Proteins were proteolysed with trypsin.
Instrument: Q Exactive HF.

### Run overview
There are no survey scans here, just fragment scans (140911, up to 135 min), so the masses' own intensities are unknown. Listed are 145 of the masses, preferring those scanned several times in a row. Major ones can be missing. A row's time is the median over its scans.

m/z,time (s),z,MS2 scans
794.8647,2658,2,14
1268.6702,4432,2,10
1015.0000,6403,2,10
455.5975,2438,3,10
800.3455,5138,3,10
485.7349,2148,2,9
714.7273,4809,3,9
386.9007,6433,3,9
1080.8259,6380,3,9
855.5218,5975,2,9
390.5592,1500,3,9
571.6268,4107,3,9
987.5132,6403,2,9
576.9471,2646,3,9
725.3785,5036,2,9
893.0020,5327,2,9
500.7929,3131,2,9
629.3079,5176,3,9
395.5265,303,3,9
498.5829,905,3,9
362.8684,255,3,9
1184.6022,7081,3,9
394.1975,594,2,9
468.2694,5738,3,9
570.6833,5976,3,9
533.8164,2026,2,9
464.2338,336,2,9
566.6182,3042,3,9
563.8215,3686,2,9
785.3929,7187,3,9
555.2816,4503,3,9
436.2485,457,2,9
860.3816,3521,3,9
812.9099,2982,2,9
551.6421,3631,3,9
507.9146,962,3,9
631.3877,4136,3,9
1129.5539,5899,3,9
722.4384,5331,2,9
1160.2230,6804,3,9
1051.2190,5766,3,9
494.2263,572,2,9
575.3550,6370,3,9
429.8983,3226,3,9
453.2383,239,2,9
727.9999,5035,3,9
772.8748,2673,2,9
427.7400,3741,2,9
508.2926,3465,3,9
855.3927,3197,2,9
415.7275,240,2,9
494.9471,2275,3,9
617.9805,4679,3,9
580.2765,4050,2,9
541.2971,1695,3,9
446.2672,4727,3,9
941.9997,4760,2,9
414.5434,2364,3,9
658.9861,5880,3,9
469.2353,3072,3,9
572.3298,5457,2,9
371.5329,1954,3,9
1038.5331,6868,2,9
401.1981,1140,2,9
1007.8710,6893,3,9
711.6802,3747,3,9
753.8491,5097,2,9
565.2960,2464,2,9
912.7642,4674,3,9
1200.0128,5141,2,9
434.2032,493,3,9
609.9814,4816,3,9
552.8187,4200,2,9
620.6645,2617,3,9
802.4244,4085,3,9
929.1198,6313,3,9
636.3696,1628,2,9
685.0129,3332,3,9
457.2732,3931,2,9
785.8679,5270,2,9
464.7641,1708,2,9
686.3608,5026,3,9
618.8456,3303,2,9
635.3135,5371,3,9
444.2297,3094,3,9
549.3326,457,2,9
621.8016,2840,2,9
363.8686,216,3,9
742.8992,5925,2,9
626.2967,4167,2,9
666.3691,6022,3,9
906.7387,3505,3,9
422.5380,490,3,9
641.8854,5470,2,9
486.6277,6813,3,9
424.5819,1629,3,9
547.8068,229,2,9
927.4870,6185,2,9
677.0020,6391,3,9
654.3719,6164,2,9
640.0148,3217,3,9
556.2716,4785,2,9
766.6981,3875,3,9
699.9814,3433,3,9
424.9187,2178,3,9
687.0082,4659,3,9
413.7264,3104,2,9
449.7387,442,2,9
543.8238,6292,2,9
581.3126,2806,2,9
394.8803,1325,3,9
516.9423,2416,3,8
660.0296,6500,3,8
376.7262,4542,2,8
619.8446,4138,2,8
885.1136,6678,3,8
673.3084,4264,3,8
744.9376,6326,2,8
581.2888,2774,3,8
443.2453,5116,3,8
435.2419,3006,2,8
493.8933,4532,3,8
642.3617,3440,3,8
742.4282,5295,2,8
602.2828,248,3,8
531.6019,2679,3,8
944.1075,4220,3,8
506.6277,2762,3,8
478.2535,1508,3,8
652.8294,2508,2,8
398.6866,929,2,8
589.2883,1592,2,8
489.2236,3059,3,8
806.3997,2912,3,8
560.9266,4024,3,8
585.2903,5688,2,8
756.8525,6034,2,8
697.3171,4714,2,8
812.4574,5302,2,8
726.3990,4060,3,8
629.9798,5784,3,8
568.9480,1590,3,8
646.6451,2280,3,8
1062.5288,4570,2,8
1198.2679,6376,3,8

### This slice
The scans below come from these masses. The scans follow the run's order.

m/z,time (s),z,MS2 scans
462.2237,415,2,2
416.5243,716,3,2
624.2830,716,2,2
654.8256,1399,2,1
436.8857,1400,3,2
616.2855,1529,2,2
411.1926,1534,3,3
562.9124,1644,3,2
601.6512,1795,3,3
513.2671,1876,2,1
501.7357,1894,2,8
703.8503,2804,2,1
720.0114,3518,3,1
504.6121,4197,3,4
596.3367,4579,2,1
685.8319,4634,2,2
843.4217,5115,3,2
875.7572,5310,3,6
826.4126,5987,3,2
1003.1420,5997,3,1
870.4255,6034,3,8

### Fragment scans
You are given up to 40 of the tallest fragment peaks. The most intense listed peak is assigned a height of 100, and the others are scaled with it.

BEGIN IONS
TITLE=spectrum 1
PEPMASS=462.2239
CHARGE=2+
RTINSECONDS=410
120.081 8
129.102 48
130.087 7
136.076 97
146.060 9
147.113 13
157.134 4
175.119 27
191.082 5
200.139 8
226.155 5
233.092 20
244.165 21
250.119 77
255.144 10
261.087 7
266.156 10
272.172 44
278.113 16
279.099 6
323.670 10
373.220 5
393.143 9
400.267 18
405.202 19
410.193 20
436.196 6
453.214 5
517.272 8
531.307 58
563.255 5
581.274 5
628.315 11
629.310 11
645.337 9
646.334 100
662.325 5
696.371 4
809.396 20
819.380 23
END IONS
Annotated peaks: y1 = 175.119 | y2 = 272.172 | y3 = 400.267 | y4 = 531.307 | y4 2+ = 266.156 | y5 = 646.334 | y5 2+ = 323.670 | y6 = 809.396 | y6 2+ = 405.202 | b2 = 278.113 | b3 = 393.143 | y2-NH3 = 255.144 | y5-NH3 = 629.310 | b2-NH3 = 261.087 | a2 = 250.119 | prec-H2O 2+ = 453.214 | int(KP) = 226.155 | int(YD) = 279.099 | imm(Y) = 136.076
First choice: NYDMKPR [very strong, 99%]

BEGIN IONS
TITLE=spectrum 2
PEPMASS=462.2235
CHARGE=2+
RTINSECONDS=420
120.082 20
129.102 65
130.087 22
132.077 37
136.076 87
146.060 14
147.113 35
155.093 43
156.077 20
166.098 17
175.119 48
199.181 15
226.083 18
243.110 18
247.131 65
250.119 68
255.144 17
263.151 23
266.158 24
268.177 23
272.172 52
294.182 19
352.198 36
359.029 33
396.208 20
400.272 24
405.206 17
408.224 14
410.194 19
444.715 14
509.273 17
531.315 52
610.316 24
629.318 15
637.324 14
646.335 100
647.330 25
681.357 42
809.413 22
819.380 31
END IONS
The same precursor as scan 1 and at about the same time. The peaks in common include scan 1's y1, y2, y3, y4, y4 2+, y5, y6 and y6 2+.
Annotated peaks: y1 = 175.119 | y2 = 272.172 | y3 = 400.272 | y4 = 531.315 | y4 2+ = 266.158 | y5 = 646.335 | y6 = 809.413 | y6 2+ = 405.206 | y2-NH3 = 255.144 | y5-NH3 = 629.318 | a2 = 250.119 | imm(Y) = 136.076
First choice: NYDMKPR [very strong, 99%]

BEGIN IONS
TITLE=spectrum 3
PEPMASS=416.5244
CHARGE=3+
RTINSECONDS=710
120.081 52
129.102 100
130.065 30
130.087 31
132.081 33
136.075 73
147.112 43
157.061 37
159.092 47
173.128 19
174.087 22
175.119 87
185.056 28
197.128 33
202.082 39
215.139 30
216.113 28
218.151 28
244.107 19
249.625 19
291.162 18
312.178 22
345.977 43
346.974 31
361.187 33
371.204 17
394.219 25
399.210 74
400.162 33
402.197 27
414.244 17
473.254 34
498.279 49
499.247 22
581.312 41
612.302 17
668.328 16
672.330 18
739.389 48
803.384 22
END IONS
Annotated peaks: y1 = 175.119 | y2 = 312.178 | y3 = 399.210 | y4 = 498.279 | y7 = 803.384 | y7 2+ = 402.197 | b2 = 202.082 | y5-CH4SO = 581.312 | y7-CH4SO = 739.389 | b2-NH3 = 185.056 | a2 = 174.087 | imm(W) = 159.092
First choice: SNGWGTM[+15.9949]VSHR [very strong, 99%]

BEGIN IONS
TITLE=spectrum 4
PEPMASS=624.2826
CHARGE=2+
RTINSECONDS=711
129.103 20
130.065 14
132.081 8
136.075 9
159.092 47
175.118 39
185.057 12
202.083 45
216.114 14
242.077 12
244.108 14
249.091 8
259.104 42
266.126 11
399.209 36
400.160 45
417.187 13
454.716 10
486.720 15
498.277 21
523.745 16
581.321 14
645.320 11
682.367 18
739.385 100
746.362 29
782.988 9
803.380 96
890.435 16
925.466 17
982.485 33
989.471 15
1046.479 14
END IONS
Same neutral mass as scan 3, in a different charge state and at about the same time. Shared peaks include that scan's b2, y1, y3, y4 and y7.
Annotated peaks: y1 = 175.118 | y3 = 399.209 | y4 = 498.277 | y5 = 645.320 | y6 = 746.362 | y7 = 803.380 | y8 = 989.471 | y9 = 1046.479 | y9 2+ = 523.745 | b2 = 202.083 | b3 = 259.104 | y6-CH4SO = 682.367 | y7-CH4SO = 739.385 | y8-CH4SO = 925.466 | y8-NH3 2+ = 486.720 | y9-CH4SO = 982.485 | b2-NH3 = 185.057 | b3-NH3 = 242.077 | int(GW-CO) = 216.114 | int(GW) = 244.108 | int(TM[+15.9949]) = 249.091 | imm(W) = 159.092
First choice: SNGWGTM[+15.9949]VSHR [very strong, 99%]

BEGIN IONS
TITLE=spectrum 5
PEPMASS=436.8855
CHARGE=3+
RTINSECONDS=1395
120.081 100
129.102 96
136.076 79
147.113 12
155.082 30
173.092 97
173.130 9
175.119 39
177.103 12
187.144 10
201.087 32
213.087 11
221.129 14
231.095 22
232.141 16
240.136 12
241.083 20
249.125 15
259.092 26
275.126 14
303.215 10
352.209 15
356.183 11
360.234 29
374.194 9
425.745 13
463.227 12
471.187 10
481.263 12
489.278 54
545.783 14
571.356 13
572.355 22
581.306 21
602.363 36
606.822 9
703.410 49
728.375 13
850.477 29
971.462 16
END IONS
Annotated peaks: y1 = 175.119 | y2 = 232.141 | y3 = 360.234 | y4 = 489.278 | y5 = 602.363 | y6 = 703.410 | y6 2+ = 352.209 | y7 = 850.477 | y7 2+ = 425.745 | b2 = 201.087 | y8-H2O 2+ = 481.263 | y9-H2O 2+ = 545.783 | a2 = 173.092 | int(FT-CO) = 221.129 | int(EE-H2O) = 241.083 | int(FT) = 249.125 | int(EE) = 259.092 | imm(F) = 120.081
First choice: AEEEFTIEKGR [very strong, 99%]

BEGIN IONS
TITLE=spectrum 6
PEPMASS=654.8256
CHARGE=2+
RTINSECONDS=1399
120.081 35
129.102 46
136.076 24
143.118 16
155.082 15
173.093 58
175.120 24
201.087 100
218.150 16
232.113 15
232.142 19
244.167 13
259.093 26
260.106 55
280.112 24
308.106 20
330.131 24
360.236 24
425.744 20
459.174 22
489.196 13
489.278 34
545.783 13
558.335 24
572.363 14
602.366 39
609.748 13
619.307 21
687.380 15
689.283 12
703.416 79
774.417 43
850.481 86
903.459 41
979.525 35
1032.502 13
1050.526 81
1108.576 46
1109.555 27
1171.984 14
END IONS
The same neutral mass as scan 5, in a different charge state and at about the same time. The peaks in common include scan 5's y1, y2, y3, y4, y5, y6, y7 and y7 2+.
Annotated peaks: y1 = 175.120 | y2 = 232.142 | y3 = 360.236 | y4 = 489.278 | y5 = 602.366 | y6 = 703.416 | y7 = 850.481 | y7 2+ = 425.744 | y8 = 979.525 | y9 = 1108.576 | y10 2+ = 619.307 | b2 = 201.087 | b3 = 330.131 | b4 = 459.174 | y9-H2O 2+ = 545.783 | b6-H2O = 689.283 | a2 = 173.093 | int(EE) = 259.093 | imm(F) = 120.081
First choice: AEEEFTIEKGR [very strong, 99%]

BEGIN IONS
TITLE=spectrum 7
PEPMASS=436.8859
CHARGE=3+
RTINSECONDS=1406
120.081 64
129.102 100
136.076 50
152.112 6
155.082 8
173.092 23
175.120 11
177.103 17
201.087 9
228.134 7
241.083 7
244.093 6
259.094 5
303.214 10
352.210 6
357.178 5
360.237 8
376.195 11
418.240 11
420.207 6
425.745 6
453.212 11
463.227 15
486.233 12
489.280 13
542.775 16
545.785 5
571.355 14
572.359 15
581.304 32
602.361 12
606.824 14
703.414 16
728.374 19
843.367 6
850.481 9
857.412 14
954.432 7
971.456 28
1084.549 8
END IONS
The same neutral mass as scan 6, in a different charge state and at about the same time. Recurring here: scan 6's b2, y1, y3, y4, y5, y6, y7 and y7 2+.
Annotated peaks: y1 = 175.120 | y3 = 360.237 | y4 = 489.280 | y5 = 602.361 | y6 = 703.414 | y6 2+ = 352.210 | y7 = 850.481 | y7 2+ = 425.745 | b2 = 201.087 | y9-H2O 2+ = 545.785 | a2 = 173.092 | imm(F) = 120.081
First choice: AEEEFTIEKGR [very strong, 99%]

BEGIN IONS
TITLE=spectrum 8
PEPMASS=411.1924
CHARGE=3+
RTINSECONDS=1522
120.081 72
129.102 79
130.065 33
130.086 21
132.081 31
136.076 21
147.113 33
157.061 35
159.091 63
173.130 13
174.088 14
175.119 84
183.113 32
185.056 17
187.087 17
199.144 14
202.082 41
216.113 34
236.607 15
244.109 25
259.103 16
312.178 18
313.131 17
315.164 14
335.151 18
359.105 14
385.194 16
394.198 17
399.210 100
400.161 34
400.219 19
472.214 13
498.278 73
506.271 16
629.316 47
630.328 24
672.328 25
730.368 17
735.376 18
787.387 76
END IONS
Relative to scan 4, this peptide measures about 16.00 Da lighter. The peaks in common include that scan's b2, b3, y1, y3 and y4. Moved by the same mass: that scan's y5 to 629.316, y6 to 730.368, y7 to 787.387.
Annotated peaks: y1 = 175.119 | y2 = 312.178 | y3 = 399.210 | y4 = 498.278 | y5 = 629.316 | y5 2+ = 315.164 | y6 = 730.368 | y7 = 787.387 | y7 2+ = 394.198 | b2 = 202.082 | b3 = 259.103 | y7-H2O 2+ = 385.194 | b2-NH3 = 185.056 | a2 = 174.088 | int(GW-CO) = 216.113 | int(GW) = 244.109 | imm(W) = 159.091
First choice: SNGWGTMVSHR [very strong, 99%]

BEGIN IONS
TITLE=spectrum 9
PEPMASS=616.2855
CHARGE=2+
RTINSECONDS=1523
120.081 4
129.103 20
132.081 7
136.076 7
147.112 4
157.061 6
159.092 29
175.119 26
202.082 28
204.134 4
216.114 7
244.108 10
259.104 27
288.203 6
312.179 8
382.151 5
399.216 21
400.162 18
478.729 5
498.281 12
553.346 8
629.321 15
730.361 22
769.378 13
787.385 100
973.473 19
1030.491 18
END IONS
The same neutral mass as scan 8, in a different charge state and at about the same time. Recurring here: scan 8's b3, y1, y2, y3, y4, y5, y6 and y7.
Annotated peaks: y1 = 175.119 | y2 = 312.179 | y3 = 399.216 | y4 = 498.281 | y5 = 629.321 | y6 = 730.361 | y7 = 787.385 | y8 = 973.473 | y9 = 1030.491 | b2 = 202.082 | b3 = 259.104 | y7-H2O = 769.378 | y8-NH3 2+ = 478.729 | int(GW-CO) = 216.114 | int(GW) = 244.108 | imm(W) = 159.092
First choice: SNGWGTMVSHR [very strong, 99%]

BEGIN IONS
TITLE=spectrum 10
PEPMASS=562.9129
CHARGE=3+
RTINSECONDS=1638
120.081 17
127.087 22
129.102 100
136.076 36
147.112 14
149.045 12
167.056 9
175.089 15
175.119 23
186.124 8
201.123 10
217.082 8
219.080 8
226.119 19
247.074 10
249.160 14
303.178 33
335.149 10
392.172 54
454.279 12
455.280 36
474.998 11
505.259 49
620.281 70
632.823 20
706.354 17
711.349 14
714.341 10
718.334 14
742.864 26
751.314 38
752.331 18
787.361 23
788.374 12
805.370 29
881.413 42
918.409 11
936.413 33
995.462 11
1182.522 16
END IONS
Annotated peaks: y1 = 175.119 | y2 = 335.149 | y3 = 392.172 | y4 = 505.259 | y5 = 620.281 | y6 = 751.314
First choice: KEGAQSDSMMDIGC[+57.0215]R with an M+2 precursor [strong, 90%]

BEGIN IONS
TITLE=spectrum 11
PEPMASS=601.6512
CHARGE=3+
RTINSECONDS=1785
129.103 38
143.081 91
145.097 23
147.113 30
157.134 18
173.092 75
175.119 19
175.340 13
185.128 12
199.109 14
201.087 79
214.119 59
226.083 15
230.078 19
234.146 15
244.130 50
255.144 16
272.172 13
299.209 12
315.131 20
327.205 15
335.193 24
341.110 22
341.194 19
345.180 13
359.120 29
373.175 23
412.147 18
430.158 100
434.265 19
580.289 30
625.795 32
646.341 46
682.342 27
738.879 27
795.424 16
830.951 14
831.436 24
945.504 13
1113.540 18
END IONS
Annotated peaks: y1 = 147.113 | y2 = 234.146 | y3 = 335.193 | y4 = 434.265 | y6 = 646.341 | y11 2+ = 625.795 | y12 2+ = 682.342 | y13 2+ = 738.879 | y14 2+ = 795.424 | y15 2+ = 830.951 | b2 = 143.081 | b3 = 214.119 | b4 = 327.205 | y1-H2O = 129.103 | a4 = 299.209
First choice: AAALLLHTDHNPDVTSK [very strong, 99%]

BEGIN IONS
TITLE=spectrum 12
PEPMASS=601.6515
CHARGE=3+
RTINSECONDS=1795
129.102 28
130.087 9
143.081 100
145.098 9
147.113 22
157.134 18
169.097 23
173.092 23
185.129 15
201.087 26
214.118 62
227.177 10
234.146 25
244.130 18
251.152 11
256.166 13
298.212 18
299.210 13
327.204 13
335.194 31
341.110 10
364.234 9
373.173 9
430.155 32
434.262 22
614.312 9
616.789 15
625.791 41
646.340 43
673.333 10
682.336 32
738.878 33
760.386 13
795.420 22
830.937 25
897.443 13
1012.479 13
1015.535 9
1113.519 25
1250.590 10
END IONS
Same precursor as scan 11 and at about the same time. Recurring here: that scan's y3, y4, y6, y11 2+, y12 2+, y13 2+, y14 2+ and y15 2+.
Annotated peaks: y1 = 147.113 | y2 = 234.146 | y3 = 335.194 | y4 = 434.262 | y6 = 646.340 | y7 = 760.386 | y8 = 897.443 | y9 = 1012.479 | y10 = 1113.519 | y11 = 1250.590 | y11 2+ = 625.791 | y12 2+ = 682.336 | y13 2+ = 738.878 | y14 2+ = 795.420 | y15 2+ = 830.937 | b2 = 143.081 | b3 = 214.118 | b4 = 327.204 | y1-H2O = 129.102 | y1-NH3 = 130.087 | y11-H2O 2+ = 616.789 | y12-H2O 2+ = 673.333 | a4 = 299.210 | int(AL-CO) = 157.134 | int(AL) = 185.129 | int(LL) = 227.177 | int(LH) = 251.152 | int(AAL) = 256.166 | int(ALL) = 298.212 | int(LLH) = 364.234
First choice: AAALLLHTDHNPDVTSK [very strong, 99%]

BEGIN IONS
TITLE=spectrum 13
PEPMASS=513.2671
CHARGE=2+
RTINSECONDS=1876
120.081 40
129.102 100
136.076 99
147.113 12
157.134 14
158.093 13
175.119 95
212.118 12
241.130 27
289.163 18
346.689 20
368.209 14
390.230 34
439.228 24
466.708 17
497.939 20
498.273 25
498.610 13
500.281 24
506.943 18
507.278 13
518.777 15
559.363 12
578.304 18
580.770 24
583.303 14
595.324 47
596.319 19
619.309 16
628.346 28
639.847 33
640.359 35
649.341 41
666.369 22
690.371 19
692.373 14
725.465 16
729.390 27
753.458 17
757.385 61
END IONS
Annotated peaks: nothing assigned
First choice: no confident match

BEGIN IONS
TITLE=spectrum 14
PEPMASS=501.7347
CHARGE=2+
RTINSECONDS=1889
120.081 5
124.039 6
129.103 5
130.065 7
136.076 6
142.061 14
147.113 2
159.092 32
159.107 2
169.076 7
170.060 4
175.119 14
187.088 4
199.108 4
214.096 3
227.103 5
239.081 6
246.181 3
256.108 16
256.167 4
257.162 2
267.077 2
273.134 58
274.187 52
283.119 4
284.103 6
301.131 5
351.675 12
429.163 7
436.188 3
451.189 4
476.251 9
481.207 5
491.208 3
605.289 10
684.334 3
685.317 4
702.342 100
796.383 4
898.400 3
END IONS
Annotated peaks: y1 = 175.119 | y2 = 274.187 | y4 = 476.251 | y5 = 605.289 | y6 = 702.342 | y6 2+ = 351.675 | b2 = 301.131 | y2-NH3 = 257.162 | y6-H2O = 684.334 | y6-NH3 = 685.317 | b2-H2O = 283.119 | b2-NH3 = 284.103 | a2 = 273.134 | int(PE-CO) = 199.108 | int(PE) = 227.103 | int(PESD) = 429.163 | imm(W) = 159.092
First choice: NWPESDVR [very strong, 99%]

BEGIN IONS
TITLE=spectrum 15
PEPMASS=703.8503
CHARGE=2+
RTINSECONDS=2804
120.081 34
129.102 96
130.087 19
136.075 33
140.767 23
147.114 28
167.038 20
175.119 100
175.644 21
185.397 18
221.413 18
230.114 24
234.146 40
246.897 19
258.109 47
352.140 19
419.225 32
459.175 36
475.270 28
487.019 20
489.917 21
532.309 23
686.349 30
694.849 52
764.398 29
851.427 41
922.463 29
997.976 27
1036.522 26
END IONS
Annotated peaks: y1 = 147.114 | y2 = 234.146 | y4 = 419.225 | y5 = 532.309 | y8 = 851.427 | y9 = 922.463 | y10 = 1036.522 | b2 = 258.109 | y1-H2O = 129.102 | y1-NH3 = 130.087 | a2 = 230.114 | prec-H2O 2+ = 694.849
First choice: QELNAATM[+15.9949]LGQSK [very strong, 99%]

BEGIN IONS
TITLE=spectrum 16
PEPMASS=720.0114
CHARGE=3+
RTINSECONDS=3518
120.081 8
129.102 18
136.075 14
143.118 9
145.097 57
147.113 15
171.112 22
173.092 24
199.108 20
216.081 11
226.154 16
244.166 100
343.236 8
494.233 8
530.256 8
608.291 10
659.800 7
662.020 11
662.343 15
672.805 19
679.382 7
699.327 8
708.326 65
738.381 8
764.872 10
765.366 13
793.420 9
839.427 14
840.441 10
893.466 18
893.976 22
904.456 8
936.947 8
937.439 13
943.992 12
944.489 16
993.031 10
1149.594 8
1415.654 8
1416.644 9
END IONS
Annotated peaks: y6 = 738.381 | y7 = 839.427 | y16 2+ = 936.947 | b2 = 171.112 | b5-H2O = 494.233 | a2 = 143.118 | imm(F) = 120.081 | imm(Y) = 136.075
First choice: VADPEHDHTGFLTEYVATR [weak, 60%]

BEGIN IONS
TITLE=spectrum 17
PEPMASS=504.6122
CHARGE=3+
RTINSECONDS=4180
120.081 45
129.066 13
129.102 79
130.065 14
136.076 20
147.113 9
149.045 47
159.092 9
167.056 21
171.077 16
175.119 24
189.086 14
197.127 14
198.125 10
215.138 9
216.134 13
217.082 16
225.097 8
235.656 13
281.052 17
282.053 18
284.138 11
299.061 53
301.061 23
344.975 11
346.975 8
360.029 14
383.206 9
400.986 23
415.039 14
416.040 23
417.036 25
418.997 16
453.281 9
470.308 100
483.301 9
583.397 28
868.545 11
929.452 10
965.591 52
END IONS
Annotated peaks: y1 = 175.119 | y4 = 470.308 | y4 2+ = 235.656 | y5 = 583.397 | y7 = 868.545 | y8 = 965.591 | y8 2+ = 483.301 | b2 = 217.082 | y4-NH3 = 453.281 | a2 = 189.086 | int(PWV) = 383.206 | imm(W) = 159.092
First choice: TDDSKPWVLPVVR [very strong, 99%]

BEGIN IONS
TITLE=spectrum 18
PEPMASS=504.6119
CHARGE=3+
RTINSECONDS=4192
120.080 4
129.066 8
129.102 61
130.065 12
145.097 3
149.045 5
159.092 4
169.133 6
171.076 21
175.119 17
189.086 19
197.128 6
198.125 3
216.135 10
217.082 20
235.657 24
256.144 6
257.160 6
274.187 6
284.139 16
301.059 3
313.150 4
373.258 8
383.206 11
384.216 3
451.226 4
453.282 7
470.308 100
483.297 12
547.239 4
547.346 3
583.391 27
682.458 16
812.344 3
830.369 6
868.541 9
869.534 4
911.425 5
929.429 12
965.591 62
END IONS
Same precursor as scan 17 and at about the same time. Shared peaks include scan 17's b2, y1, y4, y4 2+, y5, y7, y8 and y8 2+.
Annotated peaks: y1 = 175.119 | y2 = 274.187 | y3 = 373.258 | y4 = 470.308 | y4 2+ = 235.657 | y5 = 583.391 | y6 = 682.458 | y7 = 868.541 | y8 = 965.591 | y8 2+ = 483.297 | y9 2+ = 547.346 | b2 = 217.082 | b5 = 547.239 | b7 = 830.369 | b8 = 929.429 | y2-NH3 = 257.160 | y4-NH3 = 453.282 | b8-H2O = 911.425 | a2 = 189.086 | int(PV-CO) = 169.133 | int(PV) = 197.128 | int(SK-H2O) = 198.125 | int(SK) = 216.135 | int(PW-CO) = 256.144 | int(PW) = 284.139 | int(PWV) = 383.206 | imm(W) = 159.092
First choice: TDDSKPWVLPVVR [very strong, 99%]

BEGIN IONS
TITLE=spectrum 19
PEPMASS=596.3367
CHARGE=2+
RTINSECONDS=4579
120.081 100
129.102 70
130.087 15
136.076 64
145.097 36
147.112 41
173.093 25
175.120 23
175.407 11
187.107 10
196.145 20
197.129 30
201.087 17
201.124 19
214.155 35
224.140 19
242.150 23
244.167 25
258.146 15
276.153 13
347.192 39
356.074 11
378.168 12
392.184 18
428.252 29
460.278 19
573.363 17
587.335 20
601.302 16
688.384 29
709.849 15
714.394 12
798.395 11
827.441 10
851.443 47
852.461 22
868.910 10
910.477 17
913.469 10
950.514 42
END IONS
Annotated peaks: y1 = 147.112 | y2 = 276.153 | y3 = 347.192 | y4 = 460.278 | y5 = 573.363 | y6 = 688.384 | y7 = 851.443 | y8 = 950.514 | b2 = 242.150 | y1-H2O = 129.102 | y1-NH3 = 130.087 | y2-H2O = 258.146 | b2-H2O = 224.140 | b5-H2O = 601.302 | b6-H2O = 714.394 | a2 = 214.155 | prec-H2O 2+ = 587.335 | int(AE-CO) = 173.093 | int(AE) = 201.087 | imm(Y) = 136.076
First choice: QLVYDLIAEK [very strong, 99%]

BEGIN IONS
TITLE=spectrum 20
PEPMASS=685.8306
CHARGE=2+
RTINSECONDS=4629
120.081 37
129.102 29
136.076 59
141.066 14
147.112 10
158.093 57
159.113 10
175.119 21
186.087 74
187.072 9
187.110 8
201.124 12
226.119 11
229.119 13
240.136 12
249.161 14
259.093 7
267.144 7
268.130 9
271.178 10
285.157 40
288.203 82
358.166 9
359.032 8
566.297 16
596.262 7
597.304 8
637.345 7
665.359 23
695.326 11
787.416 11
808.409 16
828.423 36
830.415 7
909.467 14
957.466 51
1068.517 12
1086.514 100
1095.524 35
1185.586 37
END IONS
Annotated peaks: y1 = 175.119 | y2 = 288.203 | y4 = 566.297 | y5 = 665.359 | y6 = 828.423 | y7 = 957.466 | y8 = 1086.514 | y9 = 1185.586 | b2 = 186.087 | b3 = 285.157 | y2-NH3 = 271.178 | y8-H2O = 1068.517 | b3-H2O = 267.144 | b3-NH3 = 268.130 | a2 = 158.093 | int(VE-CO) = 201.124 | int(VE) = 229.119 | int(EE) = 259.093 | imm(Y) = 136.076
First choice: NAVEEYVYDLR [very strong, 99%]

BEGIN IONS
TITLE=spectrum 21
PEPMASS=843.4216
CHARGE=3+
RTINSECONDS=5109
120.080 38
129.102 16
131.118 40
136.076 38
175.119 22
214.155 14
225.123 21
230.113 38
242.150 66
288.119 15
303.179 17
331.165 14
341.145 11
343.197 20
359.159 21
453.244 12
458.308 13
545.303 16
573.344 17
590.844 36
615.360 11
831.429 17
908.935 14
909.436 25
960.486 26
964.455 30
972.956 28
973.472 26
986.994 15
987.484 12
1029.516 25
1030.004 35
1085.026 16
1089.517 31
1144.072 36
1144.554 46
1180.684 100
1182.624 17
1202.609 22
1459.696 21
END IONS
Annotated peaks: y5 = 573.344 | y7 = 831.429 | y8 = 960.486 | y9 = 1089.517 | y10 = 1202.609 | y12 = 1459.696 | y15 2+ = 908.935 | y16 2+ = 972.956 | y17 2+ = 1029.516 | y19 2+ = 1144.072 | b2 = 242.150 | b3 = 343.197 | y1-H2O = 129.102 | y16-NH3 2+ = 964.455 | y18-NH3 2+ = 1085.026 | b2-NH3 = 225.123 | b4-H2O = 453.244 | a2 = 214.155 | y15 2+ M+1 = 909.436
First choice: LQTQIQDLEEQLEEEEAARQK [very strong, 99%]

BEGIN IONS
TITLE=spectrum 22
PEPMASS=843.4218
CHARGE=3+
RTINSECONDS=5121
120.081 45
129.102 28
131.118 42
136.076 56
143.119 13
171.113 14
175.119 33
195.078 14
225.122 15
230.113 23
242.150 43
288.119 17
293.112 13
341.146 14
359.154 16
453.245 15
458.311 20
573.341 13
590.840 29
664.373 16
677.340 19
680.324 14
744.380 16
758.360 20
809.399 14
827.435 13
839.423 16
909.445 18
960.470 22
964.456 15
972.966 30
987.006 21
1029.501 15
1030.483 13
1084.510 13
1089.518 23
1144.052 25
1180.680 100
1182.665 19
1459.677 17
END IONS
Same precursor as scan 21 and at about the same time. Recurring here: that scan's b2, y5, y8, y9, y12, y16 2+, y17 2+ and y19 2+.
Annotated peaks: y5 = 573.341 | y8 = 960.470 | y9 = 1089.518 | y12 = 1459.677 | y16 2+ = 972.966 | y17 2+ = 1029.501 | y19 2+ = 1144.052 | b2 = 242.150 | b7 = 827.435 | y1-H2O = 129.102 | y16-NH3 2+ = 964.456 | y18-H2O 2+ = 1084.510 | b2-NH3 = 225.122 | b4-H2O = 453.245 | b7-H2O = 809.399
First choice: LQTQIQDLEEQLEEEEAARQK [strong, 90%]

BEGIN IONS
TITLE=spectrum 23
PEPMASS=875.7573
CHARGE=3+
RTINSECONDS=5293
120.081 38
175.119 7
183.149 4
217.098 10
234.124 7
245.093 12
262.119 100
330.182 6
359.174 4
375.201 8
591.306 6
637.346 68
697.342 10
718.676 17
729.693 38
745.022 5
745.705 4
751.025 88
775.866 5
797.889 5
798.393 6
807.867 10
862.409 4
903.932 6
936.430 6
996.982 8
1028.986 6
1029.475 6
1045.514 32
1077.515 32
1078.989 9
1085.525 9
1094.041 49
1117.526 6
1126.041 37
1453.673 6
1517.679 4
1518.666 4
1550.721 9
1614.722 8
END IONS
Annotated peaks: y1 = 175.119 | y5 = 637.346 | y10 2+ = 591.306 | y13 2+ = 797.889 | y14 2+ = 862.409 | y17 2+ = 1028.986 | y18 2+ = 1077.515 | y19 2+ = 1126.041 | y19 3+ = 751.025 | b2 = 262.119 | b3 = 375.201 | b19 2+ = 1078.989 | y17-CH4SO 2+ = 996.982 | y18-CH4SO 2+ = 1045.514 | y19-NH3 2+ = 1117.526 | b2-NH3 = 245.093 | a2 = 234.124 | imm(F) = 120.081 | y13 2+ M+1 = 798.393
First choice: FNLPPSVM[+15.9949]EHFETATRDPAFFR [strong, 90%]

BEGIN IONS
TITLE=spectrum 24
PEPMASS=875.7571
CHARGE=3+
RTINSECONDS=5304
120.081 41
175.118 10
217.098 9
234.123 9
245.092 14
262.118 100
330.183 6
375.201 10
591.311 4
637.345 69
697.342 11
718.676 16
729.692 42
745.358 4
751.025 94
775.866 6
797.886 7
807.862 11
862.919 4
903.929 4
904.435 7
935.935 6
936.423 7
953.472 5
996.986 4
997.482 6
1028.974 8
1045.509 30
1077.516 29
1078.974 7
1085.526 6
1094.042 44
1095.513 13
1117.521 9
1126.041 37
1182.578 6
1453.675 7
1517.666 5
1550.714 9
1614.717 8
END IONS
Same precursor as scan 23 and at about the same time. The peaks in common include scan 23's y1, y5, y10 2+, y13 2+, y17 2+, y18 2+, y19 2+ and y19 3+.
Annotated peaks: y1 = 175.118 | y5 = 637.345 | y10 2+ = 591.311 | y13 2+ = 797.886 | y15 2+ = 935.935 | y17 2+ = 1028.974 | y18 2+ = 1077.516 | y19 2+ = 1126.041 | y19 3+ = 751.025 | y20 2+ = 1182.578 | b2 = 262.118 | b3 = 375.201 | y15-CH4SO 2+ = 903.929 | y17-CH4SO 2+ = 996.986 | y18-CH4SO 2+ = 1045.509 | y19-NH3 2+ = 1117.521 | b2-NH3 = 245.092 | a2 = 234.123 | imm(F) = 120.081 | y15-CH4SO 2+ M+1 = 904.435 | y17-CH4SO 2+ M+1 = 997.482
First choice: FNLPPSVM[+15.9949]EHFETATRDPAFFR [strong, 90%]

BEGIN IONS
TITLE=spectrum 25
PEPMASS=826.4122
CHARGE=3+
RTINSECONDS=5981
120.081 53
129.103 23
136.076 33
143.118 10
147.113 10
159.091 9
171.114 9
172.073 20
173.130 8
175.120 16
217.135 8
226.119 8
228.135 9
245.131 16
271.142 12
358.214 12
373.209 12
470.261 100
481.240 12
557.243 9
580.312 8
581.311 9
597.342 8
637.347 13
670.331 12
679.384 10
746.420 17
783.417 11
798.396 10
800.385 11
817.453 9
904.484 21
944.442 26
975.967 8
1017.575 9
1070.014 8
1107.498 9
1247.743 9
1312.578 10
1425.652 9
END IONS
Annotated peaks: y1 = 147.113 | y3 = 373.209 | y4 = 470.261 | y7 = 800.385 | y9 = 944.442 | y10 = 1107.498 | b2 = 172.073 | b3 = 271.142 | b6 = 597.342 | y1-H2O = 129.103 | b5-NH3 = 481.240 | b6-NH3 = 580.312 | b7-NH3 = 679.384 | int(PF-CO) = 217.135 | int(VQ) = 228.135 | int(PF) = 245.131 | int(PFL) = 358.214 | imm(F) = 120.081 | imm(Y) = 136.076
First choice: GNVQVVVPFLTESYGSSQDPPEK [strong, 90%]

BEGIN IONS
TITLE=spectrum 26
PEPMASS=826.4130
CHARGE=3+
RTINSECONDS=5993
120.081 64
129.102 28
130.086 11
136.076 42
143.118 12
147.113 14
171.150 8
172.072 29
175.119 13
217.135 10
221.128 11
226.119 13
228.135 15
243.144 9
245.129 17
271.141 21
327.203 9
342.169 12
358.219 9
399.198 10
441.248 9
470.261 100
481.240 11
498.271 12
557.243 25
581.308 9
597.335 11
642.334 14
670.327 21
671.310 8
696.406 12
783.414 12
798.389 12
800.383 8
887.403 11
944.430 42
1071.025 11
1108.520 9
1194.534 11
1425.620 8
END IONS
Same precursor as scan 25 and at about the same time. Shared peaks include scan 25's b2, b3, b6, y1, y4, y7 and y9.
Annotated peaks: y1 = 147.113 | y4 = 470.261 | y7 = 800.383 | y8 = 887.403 | y9 = 944.430 | y11 = 1194.534 | b2 = 172.072 | b3 = 271.141 | b4 = 399.198 | b5 = 498.271 | b6 = 597.335 | b7 = 696.406 | y1-H2O = 129.102 | y1-NH3 = 130.086 | b5-NH3 = 481.240 | a3 = 243.144 | int(PF-CO) = 217.135 | int(VQ) = 228.135 | int(PF) = 245.129 | int(VQV) = 327.203 | int(NVQV) = 441.248 | imm(F) = 120.081 | imm(Y) = 136.076
First choice: GNVQVVVPFLTESYGSSQDPPEK [very strong, 99%]

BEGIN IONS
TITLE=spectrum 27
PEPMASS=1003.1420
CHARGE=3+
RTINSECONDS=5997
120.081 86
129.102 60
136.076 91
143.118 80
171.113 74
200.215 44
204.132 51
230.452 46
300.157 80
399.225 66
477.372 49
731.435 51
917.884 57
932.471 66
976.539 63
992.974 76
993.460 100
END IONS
Annotated peaks: y2 = 204.132 | y16 2+ = 992.974 | b2 = 171.113 | b3 = 300.157 | b4 = 399.225 | y1-H2O = 129.102 | a2 = 143.118 | imm(Y) = 136.076
First choice: GLEVVYM[+15.9949]VDPIDEYC[+57.0215]VQQLKEYDGK with an M+1 precursor [weak, 60%]

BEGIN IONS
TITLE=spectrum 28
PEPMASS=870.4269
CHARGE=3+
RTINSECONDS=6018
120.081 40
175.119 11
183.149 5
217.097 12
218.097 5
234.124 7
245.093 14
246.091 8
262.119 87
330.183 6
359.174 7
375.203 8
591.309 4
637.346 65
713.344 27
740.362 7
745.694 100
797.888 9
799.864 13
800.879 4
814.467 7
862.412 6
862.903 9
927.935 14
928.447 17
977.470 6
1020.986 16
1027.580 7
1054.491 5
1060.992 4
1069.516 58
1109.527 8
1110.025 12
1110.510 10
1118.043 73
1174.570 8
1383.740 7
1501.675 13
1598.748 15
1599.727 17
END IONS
Against scan 24, this peptide measures about 15.99 Da lighter. Shared peaks include scan 24's b2, b3, y1, y5, y10 2+ and y13 2+. Shifted by that mass, divided by the ion's charge: scan 24's y15 2+ to 927.935, y17 2+ to 1020.986, y18 2+ to 1069.516, y19 2+ to 1118.043, y19 3+ to 745.694.
Annotated peaks: y1 = 175.119 | y5 = 637.346 | y10 2+ = 591.309 | y13 2+ = 797.888 | y14 2+ = 862.412 | y15 2+ = 927.935 | y16 2+ = 977.470 | y17 2+ = 1020.986 | y18 2+ = 1069.516 | y19 2+ = 1118.043 | y19 3+ = 745.694 | y20 2+ = 1174.570 | b2 = 262.119 | b3 = 375.203 | b14 2+ = 800.879 | y18-NH3 2+ = 1060.992 | y19-NH3 2+ = 1109.527 | b2-NH3 = 245.093 | a2 = 234.124 | imm(F) = 120.081 | y19-NH3 2+ M+1 = 1110.025
First choice: FNLPPSVMEHFETATRDPAFFR [very strong, 99%]

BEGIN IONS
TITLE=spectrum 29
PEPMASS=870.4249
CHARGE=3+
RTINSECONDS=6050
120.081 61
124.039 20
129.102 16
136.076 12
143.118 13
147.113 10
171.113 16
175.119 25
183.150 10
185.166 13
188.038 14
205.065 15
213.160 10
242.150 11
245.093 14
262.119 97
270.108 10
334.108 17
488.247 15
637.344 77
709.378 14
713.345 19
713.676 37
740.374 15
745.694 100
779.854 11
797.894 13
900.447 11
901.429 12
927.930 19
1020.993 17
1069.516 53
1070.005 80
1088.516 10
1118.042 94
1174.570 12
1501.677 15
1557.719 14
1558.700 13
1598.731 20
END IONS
The same precursor as scan 28. Shared peaks include that scan's y5, y13 2+, y15 2+, y17 2+, y18 2+, y19 2+, y19 3+ and y20 2+.
Annotated peaks: y1 = 175.119 | y5 = 637.344 | y13 2+ = 797.894 | y15 2+ = 927.930 | y17 2+ = 1020.993 | y18 2+ = 1069.516 | y19 2+ = 1118.042 | y19 3+ = 745.694 | y20 2+ = 1174.570 | b2 = 262.119 | b2-NH3 = 245.093 | imm(F) = 120.081
First choice: FNLPPSVMEHFETATRDPAFFR [strong, 90%]

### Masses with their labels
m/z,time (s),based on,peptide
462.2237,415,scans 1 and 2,NYDMKPR
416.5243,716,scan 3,SNGWGTM[+15.9949]VSHR
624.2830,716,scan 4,SNGWGTM[+15.9949]VSHR
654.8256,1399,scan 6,AEEEFTIEKGR
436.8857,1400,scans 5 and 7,AEEEFTIEKGR
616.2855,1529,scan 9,SNGWGTMVSHR
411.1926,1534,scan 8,SNGWGTMVSHR
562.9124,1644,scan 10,KEGAQSDSMMDIGC[+57.0215]R with an M+2 precursor
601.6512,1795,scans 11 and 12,AAALLLHTDHNPDVTSK
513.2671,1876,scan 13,unlabelled
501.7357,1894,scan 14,NWPESDVR
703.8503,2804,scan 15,QELNAATM[+15.9949]LGQSK
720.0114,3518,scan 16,VADPEHDHTGFLTEYVATR (uncertain)
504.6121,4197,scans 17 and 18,TDDSKPWVLPVVR
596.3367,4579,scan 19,QLVYDLIAEK
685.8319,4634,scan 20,NAVEEYVYDLR
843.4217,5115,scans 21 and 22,LQTQIQDLEEQLEEEEAARQK
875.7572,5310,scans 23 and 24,FNLPPSVM[+15.9949]EHFETATRDPAFFR
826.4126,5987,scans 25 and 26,GNVQVVVPFLTESYGSSQDPPEK
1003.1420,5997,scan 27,GLEVVYM[+15.9949]VDPIDEYC[+57.0215]VQQLKEYDGK with an M+1 precursor (uncertain)
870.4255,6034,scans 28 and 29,FNLPPSVMEHFETATRDPAFFR